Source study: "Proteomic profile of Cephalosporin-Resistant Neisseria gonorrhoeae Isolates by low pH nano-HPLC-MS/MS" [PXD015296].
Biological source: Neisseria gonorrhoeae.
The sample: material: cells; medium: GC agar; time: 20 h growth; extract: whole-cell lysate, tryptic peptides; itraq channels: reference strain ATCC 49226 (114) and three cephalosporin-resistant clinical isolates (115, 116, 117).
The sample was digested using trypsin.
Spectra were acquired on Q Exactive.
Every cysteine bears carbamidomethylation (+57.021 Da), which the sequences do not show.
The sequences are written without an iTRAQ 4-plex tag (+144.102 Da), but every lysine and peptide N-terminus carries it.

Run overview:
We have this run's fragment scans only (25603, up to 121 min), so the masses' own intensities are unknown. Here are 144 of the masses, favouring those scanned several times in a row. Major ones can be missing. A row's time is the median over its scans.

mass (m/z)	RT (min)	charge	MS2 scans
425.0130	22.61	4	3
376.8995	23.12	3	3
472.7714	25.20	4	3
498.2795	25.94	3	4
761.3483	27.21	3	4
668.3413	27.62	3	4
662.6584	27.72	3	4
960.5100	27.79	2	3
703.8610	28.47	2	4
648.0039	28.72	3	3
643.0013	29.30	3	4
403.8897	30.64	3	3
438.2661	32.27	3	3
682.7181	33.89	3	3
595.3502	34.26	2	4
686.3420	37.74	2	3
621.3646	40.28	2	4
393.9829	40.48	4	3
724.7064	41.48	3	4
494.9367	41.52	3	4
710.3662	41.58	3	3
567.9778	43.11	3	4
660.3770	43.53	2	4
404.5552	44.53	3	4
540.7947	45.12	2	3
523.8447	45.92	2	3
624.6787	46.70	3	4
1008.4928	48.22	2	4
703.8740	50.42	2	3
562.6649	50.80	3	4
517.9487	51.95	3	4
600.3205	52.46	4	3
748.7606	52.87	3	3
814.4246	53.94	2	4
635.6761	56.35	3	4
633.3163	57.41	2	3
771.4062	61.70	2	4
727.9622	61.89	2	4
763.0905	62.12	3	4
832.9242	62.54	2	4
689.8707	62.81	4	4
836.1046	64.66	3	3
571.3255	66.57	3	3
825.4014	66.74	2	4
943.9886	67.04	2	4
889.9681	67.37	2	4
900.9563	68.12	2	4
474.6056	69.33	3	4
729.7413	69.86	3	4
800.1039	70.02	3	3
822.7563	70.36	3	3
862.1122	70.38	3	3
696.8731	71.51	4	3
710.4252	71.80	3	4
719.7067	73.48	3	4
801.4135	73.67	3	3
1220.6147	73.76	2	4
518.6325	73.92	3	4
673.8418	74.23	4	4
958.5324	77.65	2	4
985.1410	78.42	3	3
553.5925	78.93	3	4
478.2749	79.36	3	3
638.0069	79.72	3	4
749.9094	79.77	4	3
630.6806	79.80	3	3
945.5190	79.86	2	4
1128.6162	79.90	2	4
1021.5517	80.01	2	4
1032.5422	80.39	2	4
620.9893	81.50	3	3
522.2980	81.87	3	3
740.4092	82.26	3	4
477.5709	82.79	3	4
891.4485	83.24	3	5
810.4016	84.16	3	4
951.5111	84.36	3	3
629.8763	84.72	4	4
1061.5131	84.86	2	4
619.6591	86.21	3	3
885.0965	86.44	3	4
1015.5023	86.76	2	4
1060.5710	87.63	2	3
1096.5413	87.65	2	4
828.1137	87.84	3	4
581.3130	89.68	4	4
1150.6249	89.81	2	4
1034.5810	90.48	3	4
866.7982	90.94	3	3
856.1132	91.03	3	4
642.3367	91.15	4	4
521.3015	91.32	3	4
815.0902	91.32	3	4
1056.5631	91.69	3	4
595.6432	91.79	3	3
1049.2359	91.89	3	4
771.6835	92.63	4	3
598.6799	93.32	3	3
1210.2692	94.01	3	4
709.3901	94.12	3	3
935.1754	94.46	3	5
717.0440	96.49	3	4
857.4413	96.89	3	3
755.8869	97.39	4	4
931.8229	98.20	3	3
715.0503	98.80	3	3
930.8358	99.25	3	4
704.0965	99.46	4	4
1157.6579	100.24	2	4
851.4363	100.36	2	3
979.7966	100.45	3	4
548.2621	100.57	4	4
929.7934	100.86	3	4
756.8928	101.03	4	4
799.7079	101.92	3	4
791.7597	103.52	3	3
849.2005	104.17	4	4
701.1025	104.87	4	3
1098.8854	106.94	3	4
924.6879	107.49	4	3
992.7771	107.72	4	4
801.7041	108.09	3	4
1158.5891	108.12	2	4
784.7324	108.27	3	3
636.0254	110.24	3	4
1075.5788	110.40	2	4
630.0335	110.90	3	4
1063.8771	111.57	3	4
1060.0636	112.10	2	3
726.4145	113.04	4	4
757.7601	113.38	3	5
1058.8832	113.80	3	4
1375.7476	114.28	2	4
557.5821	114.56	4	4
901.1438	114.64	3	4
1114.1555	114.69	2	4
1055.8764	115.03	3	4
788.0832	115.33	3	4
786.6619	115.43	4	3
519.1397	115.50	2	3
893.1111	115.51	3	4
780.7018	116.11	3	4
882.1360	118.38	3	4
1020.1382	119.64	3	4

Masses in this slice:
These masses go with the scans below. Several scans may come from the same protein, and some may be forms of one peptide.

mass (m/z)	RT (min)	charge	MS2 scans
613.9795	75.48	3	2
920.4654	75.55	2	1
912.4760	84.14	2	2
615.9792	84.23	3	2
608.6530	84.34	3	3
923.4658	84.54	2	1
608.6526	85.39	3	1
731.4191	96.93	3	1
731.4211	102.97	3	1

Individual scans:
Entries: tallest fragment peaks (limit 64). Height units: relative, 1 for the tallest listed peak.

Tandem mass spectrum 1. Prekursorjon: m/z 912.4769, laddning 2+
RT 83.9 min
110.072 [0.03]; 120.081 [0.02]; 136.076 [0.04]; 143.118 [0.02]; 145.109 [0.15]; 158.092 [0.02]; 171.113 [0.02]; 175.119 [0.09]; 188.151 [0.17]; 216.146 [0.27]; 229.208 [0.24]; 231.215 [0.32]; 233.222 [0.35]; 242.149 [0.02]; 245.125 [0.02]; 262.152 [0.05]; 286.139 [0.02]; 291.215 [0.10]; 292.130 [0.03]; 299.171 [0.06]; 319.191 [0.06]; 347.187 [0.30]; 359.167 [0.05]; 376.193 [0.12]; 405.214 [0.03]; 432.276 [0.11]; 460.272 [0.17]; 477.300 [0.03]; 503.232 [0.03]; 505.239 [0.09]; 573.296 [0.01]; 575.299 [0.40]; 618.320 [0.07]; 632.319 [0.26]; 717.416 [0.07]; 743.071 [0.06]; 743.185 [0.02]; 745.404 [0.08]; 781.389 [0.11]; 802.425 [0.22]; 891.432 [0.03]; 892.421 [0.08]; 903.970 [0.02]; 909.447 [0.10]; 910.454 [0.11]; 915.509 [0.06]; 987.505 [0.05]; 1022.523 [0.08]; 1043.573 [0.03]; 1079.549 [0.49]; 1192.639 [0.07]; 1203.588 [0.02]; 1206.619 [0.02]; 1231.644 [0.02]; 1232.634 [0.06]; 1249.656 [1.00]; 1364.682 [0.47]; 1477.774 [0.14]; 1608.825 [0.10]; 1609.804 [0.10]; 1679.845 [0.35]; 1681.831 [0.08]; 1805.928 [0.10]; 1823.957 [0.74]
Hits:
1. AMLDGLGIQYIENSR, 0.99
Matched peaks: 136.076 immonium Y, 143.118 int(GL-CO), 145.109 intact tag, 158.092 y1-NH3, 171.113 int(GL), 175.119 y1, 188.151 a1, 216.146 b1, 242.149 int(IQ), 245.125 y2-NH3, 262.152 y2, 286.139 int(LDG), 292.130 int(QY), 299.171 int(GIQ), 319.191 a2, 347.187 b2, 359.167 y3-NH3, 376.193 y3, 405.214 int(IQY), 432.276 a3, 460.272 b3, 505.239 y4, 575.299 b4, 618.320 y5, 632.319 b5, 745.404 b6, 781.389 y6, 802.425 b7, 891.432 y7-H2O, 892.421 y7-NH3, 903.970 parent-NH3++, 909.447 y7, 910.454 y7 13C, 915.509 b8, 1022.523 y8, 1043.573 b9, 1079.549 y9, 1192.639 y10, 1231.644 y11-H2O, 1232.634 y11-NH3, 1249.656 y11, 1364.682 y12, 1477.774 y13, 1823.957 parent

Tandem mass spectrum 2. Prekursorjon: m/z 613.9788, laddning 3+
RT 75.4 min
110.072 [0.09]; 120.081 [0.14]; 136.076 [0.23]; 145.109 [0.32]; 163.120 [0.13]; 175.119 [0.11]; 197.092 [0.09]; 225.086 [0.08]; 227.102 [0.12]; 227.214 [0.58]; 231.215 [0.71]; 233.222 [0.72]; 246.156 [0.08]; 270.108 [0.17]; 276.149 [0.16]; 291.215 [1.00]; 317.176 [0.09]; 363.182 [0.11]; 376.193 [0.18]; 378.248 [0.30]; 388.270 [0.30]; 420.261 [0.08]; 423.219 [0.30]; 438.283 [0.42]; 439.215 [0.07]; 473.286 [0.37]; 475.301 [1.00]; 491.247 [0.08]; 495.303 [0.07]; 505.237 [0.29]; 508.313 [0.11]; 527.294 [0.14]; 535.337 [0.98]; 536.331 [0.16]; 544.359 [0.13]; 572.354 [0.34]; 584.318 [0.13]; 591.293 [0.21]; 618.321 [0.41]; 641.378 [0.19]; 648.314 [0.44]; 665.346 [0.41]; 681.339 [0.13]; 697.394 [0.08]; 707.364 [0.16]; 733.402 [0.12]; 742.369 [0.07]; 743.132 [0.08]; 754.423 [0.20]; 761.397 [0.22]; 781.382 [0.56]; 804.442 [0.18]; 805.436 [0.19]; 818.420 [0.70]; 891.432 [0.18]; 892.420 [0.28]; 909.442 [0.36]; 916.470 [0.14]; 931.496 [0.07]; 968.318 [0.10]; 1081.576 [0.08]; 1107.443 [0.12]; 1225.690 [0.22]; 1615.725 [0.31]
Relative to scan 1, the neutral mass is about 15.98 Da heavier. The peaks in common include scan 1's y1, y3, y4, y5, y6 and y7. Shifted by that mass: scan 1's b6 to 761.397, b8 to 931.496.
Hits:
1. AM(ox)LDGLGIQYIENSR, 0.90
Matched peaks: 136.076 immonium Y, 145.109 intact tag, 175.119 y1, 363.182 b2, 376.193 y3, 505.237 y4, 527.294 b4-CH4SO, 584.318 b5-CH4SO, 591.293 b4, 618.321 y5, 648.314 b5, 733.402 a6, 754.423 b7-CH4SO, 761.397 b6, 781.382 y6, 818.420 b7, 891.432 y7-H2O, 892.420 y7-NH3, 909.442 y7, 931.496 b8

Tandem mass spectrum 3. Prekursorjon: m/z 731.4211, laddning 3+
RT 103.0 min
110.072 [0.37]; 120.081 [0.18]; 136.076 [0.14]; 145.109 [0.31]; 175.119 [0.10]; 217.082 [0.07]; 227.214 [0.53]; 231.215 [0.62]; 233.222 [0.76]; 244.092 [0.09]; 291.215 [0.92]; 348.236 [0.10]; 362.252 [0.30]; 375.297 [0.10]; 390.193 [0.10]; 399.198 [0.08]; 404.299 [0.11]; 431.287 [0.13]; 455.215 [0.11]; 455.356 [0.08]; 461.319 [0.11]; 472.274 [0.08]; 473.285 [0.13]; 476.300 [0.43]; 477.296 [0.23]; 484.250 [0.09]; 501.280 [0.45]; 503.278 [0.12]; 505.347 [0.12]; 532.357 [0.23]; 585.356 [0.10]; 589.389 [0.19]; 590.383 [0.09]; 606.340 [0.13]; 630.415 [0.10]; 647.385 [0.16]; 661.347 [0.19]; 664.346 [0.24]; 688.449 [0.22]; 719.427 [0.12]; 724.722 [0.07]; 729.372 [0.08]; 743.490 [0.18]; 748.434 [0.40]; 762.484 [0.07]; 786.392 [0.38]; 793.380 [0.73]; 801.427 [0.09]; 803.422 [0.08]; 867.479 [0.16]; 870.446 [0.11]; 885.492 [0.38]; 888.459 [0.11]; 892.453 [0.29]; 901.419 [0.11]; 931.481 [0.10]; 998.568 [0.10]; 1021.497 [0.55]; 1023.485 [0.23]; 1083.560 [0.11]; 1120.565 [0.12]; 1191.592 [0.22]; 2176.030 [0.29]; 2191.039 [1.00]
Hits:
1. FALIVAQDELADGTVTLK, 0.90
Matched peaks: 120.081 immonium F, 145.109 intact tag, 291.215 y1, 404.299 y2, 476.300 b3, 505.347 y3, 589.389 b4, 688.449 b5, 762.484 y6
Probable second peptide in the scan: VPMLSESVSEGTLLEWK (3+), giving 472.274 b3, 477.296 y2, 585.356 b4, 606.340 y3, 719.427 y4, 801.427 b6, 888.459 b7

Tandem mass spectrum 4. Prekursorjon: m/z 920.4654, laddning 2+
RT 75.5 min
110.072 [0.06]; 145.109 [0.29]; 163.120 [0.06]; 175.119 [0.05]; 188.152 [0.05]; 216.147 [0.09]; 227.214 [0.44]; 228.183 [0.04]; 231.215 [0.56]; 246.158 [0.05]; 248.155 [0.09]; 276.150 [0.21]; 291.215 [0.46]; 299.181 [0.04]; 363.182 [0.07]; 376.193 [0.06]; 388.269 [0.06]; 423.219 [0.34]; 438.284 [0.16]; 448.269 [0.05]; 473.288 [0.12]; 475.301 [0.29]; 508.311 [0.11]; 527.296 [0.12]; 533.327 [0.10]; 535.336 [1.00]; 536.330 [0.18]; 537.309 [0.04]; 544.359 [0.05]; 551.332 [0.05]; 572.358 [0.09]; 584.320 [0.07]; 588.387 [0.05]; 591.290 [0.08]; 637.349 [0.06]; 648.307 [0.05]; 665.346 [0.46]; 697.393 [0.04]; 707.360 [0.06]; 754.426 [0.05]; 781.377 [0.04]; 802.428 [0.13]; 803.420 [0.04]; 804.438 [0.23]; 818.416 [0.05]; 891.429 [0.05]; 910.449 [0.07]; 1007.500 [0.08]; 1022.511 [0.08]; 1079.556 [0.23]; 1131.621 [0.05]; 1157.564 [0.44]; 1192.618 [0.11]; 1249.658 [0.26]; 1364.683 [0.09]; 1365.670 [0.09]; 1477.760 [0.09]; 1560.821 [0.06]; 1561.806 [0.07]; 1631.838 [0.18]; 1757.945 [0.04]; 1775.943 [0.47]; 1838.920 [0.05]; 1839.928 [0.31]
Same neutral mass as scan 2, at another charge and at about the same time. The peaks in common include scan 2's b2, b4, b5, b7, y1, y3 and y6.
Hits:
1. AM(ox)LDGLGIQYIENSR, 0.90
Matched peaks: 145.109 intact tag, 175.119 y1, 188.152 a1, 216.147 b1, 299.181 b2-CH4SO, 363.182 b2, 376.193 y3, 448.269 a3, 527.296 b4-CH4SO, 591.290 b4, 648.307 b5, 697.393 b6-CH4SO, 781.377 y6, 818.416 b7, 891.429 y7-H2O, 1022.511 y8, 1079.556 y9, 1192.618 y10, 1249.658 y11, 1364.683 y12, 1477.760 y13, 1839.928 parent

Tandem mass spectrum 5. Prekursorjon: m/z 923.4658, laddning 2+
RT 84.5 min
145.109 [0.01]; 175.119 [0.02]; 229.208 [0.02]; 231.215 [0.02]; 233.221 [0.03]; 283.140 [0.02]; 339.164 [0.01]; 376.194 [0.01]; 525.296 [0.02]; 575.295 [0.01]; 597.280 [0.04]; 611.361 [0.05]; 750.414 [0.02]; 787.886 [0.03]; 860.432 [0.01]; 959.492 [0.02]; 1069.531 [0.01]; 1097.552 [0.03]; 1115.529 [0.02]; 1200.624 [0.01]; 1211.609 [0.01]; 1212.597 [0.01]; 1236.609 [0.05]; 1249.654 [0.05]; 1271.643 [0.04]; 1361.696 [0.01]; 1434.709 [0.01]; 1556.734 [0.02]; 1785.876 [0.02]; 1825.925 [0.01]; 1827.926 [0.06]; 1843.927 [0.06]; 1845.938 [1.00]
Hits:
1. AMLDGLGIQYIENSR with a sodium ion in place of a proton (+21.982 Da) (unlocalised), 0.40
2. other, 0.60
Matched peaks: 145.109 intact tag, 175.119 y1, 376.194 y3, 575.295 b4, 1271.643 y11

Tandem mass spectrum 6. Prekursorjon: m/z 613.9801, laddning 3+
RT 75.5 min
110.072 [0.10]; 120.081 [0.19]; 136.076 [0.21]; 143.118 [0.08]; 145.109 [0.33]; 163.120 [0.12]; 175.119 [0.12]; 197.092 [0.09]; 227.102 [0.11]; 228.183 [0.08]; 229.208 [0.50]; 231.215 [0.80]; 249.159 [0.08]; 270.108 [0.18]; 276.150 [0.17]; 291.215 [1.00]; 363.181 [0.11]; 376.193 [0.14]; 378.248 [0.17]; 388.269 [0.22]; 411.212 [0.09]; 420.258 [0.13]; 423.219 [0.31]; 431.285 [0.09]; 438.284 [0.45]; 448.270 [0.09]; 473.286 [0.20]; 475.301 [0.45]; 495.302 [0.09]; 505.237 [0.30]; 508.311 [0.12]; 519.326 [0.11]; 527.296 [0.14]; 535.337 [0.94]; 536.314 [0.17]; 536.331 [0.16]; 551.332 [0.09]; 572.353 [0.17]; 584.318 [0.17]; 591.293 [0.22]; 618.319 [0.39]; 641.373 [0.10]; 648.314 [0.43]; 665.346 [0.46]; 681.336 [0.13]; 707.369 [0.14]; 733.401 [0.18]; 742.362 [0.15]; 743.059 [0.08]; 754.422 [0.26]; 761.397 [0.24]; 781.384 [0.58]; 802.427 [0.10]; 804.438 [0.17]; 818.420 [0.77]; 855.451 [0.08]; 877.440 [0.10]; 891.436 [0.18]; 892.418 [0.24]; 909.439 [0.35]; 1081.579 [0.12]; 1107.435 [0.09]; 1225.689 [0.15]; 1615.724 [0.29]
The same neutral mass as scan 4, at another charge and at about the same time. The peaks in common include scan 4's b2, b4, b5, b7, y1, y3 and y6.
Hits:
1. AM(ox)LDGLGIQYIENSR, 0.90
Matched peaks: 136.076 immonium Y, 145.109 intact tag, 175.119 y1, 363.181 b2, 376.193 y3, 448.270 a3, 505.237 y4, 527.296 b4-CH4SO, 584.318 b5-CH4SO, 591.293 b4, 618.319 y5, 648.314 b5, 733.401 a6, 754.422 b7-CH4SO, 761.397 b6, 781.384 y6, 818.420 b7, 891.436 y7-H2O, 892.418 y7-NH3, 909.439 y7

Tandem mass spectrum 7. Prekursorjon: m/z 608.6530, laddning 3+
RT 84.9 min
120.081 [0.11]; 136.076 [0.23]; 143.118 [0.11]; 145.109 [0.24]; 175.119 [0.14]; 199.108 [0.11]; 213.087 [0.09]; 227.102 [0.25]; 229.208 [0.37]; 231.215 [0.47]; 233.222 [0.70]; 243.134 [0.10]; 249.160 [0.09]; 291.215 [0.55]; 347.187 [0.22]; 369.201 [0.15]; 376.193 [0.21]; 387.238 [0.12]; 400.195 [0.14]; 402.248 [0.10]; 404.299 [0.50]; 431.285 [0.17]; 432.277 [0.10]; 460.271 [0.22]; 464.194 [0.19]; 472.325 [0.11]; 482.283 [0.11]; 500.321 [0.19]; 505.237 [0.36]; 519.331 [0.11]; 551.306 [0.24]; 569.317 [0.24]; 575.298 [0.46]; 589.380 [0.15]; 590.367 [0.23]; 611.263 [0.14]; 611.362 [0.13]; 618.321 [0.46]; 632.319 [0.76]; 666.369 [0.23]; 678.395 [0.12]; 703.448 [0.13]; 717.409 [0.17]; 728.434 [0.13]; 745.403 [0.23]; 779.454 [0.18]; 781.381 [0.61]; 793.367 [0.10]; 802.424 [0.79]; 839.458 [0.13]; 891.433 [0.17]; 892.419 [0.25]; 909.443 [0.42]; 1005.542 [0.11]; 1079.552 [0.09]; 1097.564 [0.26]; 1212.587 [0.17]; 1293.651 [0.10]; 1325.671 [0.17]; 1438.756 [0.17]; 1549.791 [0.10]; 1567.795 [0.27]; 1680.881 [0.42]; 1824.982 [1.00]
Same neutral mass as scan 1, at another charge. Shared peaks include scan 1's b7, y1, y3, y4, y5, y6, y7 and y9.
Hits:
1. AMLDGLGIQYIENSR, 0.99
Matched peaks: 136.076 immonium Y, 145.109 intact tag, 175.119 y1, 347.187 b2, 376.193 y3, 432.277 a3, 460.271 b3, 505.237 y4, 575.298 b4, 618.321 y5, 632.319 b5, 717.409 a6, 745.403 b6, 781.381 y6, 802.424 b7, 891.433 y7-H2O, 892.419 y7-NH3, 909.443 y7, 1079.552 y9
Probable second peptide in the scan: SHISPIPEILADIK (3+), giving 291.215 y1, 369.201 b2, 404.299 y2, 482.283 b3, 569.317 b4, 590.367 y4, 666.369 b5, 703.448 y5, 779.454 b6, 1005.542 b8

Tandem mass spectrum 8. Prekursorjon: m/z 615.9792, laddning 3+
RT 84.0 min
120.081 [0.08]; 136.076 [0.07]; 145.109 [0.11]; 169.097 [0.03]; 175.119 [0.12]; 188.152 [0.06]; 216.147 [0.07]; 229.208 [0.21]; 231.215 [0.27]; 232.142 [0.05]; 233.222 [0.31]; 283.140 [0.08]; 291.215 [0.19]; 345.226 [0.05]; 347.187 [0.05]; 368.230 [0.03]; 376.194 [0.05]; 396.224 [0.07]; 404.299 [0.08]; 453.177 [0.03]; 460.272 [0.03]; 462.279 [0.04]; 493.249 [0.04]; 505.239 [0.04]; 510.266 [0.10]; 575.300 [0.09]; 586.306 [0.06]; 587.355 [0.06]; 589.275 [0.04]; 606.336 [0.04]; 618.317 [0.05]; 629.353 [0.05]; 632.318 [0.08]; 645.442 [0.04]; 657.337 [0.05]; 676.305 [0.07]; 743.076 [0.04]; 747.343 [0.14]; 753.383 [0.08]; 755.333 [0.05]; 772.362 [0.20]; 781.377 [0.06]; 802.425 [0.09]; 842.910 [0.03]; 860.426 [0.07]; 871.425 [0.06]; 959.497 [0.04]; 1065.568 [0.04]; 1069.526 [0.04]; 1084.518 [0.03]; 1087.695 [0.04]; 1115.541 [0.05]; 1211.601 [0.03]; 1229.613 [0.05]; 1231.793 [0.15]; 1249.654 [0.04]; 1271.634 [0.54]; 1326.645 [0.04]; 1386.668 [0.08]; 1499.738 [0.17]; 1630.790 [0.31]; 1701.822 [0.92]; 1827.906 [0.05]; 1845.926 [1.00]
Hits: unknown

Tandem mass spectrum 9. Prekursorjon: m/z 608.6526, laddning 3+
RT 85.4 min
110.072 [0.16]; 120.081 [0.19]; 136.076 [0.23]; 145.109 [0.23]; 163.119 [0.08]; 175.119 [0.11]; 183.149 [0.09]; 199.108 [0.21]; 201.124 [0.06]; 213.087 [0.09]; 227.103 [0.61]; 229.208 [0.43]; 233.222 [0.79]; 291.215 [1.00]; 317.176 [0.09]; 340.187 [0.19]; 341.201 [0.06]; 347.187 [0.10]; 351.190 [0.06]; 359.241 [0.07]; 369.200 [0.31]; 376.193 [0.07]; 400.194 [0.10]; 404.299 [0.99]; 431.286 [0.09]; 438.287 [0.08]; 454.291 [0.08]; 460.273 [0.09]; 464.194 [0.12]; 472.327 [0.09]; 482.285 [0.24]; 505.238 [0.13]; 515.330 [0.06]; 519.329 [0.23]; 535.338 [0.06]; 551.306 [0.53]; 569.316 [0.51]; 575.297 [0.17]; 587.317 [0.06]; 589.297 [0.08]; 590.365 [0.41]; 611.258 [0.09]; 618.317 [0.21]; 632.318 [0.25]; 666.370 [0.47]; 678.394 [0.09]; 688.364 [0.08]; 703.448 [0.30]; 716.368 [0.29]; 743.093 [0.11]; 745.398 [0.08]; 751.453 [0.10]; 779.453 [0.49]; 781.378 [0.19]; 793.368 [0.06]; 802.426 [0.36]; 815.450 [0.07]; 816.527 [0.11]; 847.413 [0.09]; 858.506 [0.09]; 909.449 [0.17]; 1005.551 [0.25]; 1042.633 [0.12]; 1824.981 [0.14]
Same precursor as scan 7. Recurring here: scan 7's b6, b7, y1, y3, y4, y5, y6 and y7.
Hits:
1. AMLDGLGIQYIENSR, 0.99
Matched peaks: 136.076 immonium Y, 145.109 intact tag, 175.119 y1, 347.187 b2, 376.193 y3, 460.273 b3, 505.238 y4, 575.297 b4, 618.317 y5, 632.318 b5, 745.398 b6, 781.378 y6, 802.426 b7, 909.449 y7
Probable second peptide in the scan: SHISPIPEILADIK (3+), giving 291.215 y1, 369.200 b2, 404.299 y2, 482.285 b3, 519.329 y3, 569.316 b4, 590.365 y4, 666.370 b5, 703.448 y5, 779.453 b6, 816.527 y6, 1005.551 b8, 1042.633 y8

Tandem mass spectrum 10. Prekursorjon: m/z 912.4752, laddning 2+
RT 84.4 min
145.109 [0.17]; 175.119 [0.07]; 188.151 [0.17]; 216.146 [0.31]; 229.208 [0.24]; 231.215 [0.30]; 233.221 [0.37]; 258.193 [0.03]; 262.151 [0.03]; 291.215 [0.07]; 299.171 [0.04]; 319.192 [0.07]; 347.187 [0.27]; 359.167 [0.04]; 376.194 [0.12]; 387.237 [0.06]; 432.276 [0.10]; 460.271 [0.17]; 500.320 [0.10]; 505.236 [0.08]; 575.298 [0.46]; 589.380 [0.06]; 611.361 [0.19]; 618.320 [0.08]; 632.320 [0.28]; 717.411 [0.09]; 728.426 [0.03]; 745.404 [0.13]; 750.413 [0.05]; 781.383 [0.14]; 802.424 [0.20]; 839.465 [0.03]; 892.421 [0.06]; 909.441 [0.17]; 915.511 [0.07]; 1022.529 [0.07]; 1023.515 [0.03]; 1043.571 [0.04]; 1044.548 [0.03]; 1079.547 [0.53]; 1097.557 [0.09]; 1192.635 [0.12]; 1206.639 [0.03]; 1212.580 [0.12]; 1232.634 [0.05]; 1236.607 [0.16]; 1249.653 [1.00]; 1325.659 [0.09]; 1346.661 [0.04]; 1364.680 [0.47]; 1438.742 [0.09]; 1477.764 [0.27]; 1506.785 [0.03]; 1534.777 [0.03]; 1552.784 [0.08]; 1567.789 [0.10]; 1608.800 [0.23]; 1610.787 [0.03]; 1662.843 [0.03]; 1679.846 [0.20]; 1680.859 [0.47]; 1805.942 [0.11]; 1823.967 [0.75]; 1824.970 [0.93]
Same neutral mass as scan 9, in a different charge state. Recurring here: that scan's b6, b7, y1, y3, y4, y5, y6 and y7.
Hits:
1. AMLDGLGIQYIENSR, 0.99
Matched peaks: 145.109 intact tag, 175.119 y1, 188.151 a1, 216.146 b1, 262.151 y2, 299.171 int(GIQ), 319.192 a2, 347.187 b2, 359.167 y3-NH3, 376.194 y3, 432.276 a3, 460.271 b3, 505.236 y4, 575.298 b4, 618.320 y5, 632.320 b5, 717.411 a6, 745.404 b6, 781.383 y6, 802.424 b7, 892.421 y7-NH3, 909.441 y7, 915.511 b8, 1022.529 y8, 1043.571 b9, 1079.547 y9, 1192.635 y10, 1206.639 b10, 1232.634 y11-NH3, 1249.653 y11, 1346.661 y12-H2O, 1364.680 y12, 1477.764 y13, 1608.800 y14

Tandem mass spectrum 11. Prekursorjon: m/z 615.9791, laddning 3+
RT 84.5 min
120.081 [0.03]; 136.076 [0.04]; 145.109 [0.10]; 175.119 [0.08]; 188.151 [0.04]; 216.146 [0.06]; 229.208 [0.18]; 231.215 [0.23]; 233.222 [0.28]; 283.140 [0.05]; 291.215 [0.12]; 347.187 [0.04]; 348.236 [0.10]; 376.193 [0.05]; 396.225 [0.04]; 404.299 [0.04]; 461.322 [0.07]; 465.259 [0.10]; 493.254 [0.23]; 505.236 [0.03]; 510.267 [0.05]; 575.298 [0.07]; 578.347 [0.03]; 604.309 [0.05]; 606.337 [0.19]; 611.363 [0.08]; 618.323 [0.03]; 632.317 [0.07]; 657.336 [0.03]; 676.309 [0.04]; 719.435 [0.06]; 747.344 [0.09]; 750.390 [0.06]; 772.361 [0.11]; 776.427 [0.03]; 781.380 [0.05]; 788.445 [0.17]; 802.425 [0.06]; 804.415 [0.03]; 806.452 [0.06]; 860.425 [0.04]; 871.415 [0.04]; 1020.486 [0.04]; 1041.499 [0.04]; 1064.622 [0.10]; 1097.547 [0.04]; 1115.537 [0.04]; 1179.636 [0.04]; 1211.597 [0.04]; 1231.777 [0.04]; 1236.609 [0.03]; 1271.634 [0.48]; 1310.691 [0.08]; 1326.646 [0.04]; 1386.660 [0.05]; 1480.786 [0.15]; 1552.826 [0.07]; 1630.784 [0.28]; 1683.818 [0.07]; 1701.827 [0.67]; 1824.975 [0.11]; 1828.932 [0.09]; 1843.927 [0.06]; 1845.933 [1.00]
Hits: none found

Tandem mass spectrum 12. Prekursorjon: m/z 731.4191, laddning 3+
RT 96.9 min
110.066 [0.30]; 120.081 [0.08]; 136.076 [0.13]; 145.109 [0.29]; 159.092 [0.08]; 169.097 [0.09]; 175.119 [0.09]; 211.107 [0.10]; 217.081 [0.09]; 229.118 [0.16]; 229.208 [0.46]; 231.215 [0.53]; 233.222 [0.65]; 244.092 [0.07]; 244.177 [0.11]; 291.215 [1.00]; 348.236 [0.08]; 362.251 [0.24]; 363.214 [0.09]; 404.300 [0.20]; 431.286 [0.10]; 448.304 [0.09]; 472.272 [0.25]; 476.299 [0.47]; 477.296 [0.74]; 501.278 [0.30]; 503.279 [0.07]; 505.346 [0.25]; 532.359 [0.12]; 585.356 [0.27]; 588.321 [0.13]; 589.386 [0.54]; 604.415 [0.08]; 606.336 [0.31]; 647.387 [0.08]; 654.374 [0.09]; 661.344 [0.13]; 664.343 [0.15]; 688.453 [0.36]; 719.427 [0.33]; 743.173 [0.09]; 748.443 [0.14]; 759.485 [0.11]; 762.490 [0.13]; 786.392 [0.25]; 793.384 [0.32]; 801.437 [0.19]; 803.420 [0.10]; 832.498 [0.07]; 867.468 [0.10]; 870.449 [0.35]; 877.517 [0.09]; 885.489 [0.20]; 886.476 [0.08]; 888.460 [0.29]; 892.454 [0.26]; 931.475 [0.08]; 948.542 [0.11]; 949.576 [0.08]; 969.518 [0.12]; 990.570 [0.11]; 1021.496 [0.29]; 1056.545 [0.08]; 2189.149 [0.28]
Same precursor as scan 3, but 6 min earlier. The peaks in common include that scan's b3, b4, b5, y1, y2, y3 and y6.
Hits:
1. FALIVAQDELADGTVTLK, 0.99
Matched peaks: 120.081 immonium F, 145.109 intact tag, 244.092 int(ADG), 291.215 y1, 363.214 b2, 404.300 y2, 448.304 a3, 476.299 b3, 505.346 y3, 589.386 b4, 604.415 y4, 688.453 b5, 759.485 b6, 762.490 y6, 877.517 y7, 948.542 y8
Probable second peptide in the scan: AVGEYEVEVALHTDAVAK (3+), giving 362.251 y2, 501.278 b4, 532.359 y4, 647.387 y5, 664.343 b5, 793.384 b6, 885.489 y7, 892.454 b7, 1021.496 b8

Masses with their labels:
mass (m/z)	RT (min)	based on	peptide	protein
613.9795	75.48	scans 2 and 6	AM(ox)LDGLGIQYIENSR	hisS
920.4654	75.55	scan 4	AM(ox)LDGLGIQYIENSR	hisS
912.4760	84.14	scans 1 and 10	AMLDGLGIQYIENSR	hisS
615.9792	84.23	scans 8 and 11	unlabelled	-
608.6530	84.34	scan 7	AMLDGLGIQYIENSR	hisS
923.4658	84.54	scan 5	AMLDGLGIQYIENSR + a sodium ion in place of a proton (+21.982 Da) (site open) (only a guess)	hisS, if the peptide is right
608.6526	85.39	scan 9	AMLDGLGIQYIENSR	hisS
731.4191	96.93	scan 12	FALIVAQDELADGTVTLK	hisS
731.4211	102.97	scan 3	FALIVAQDELADGTVTLK	hisS

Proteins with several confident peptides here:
- Scans 1, 2, 3, 4, 6, 7, 9, 10 and 12: 2 peptides of Histidine--tRNA ligase (hisS, Q5F9G8). These scans cover residues 250-264 and 388-405 of its 431 residues. Scan 5 may belong here too.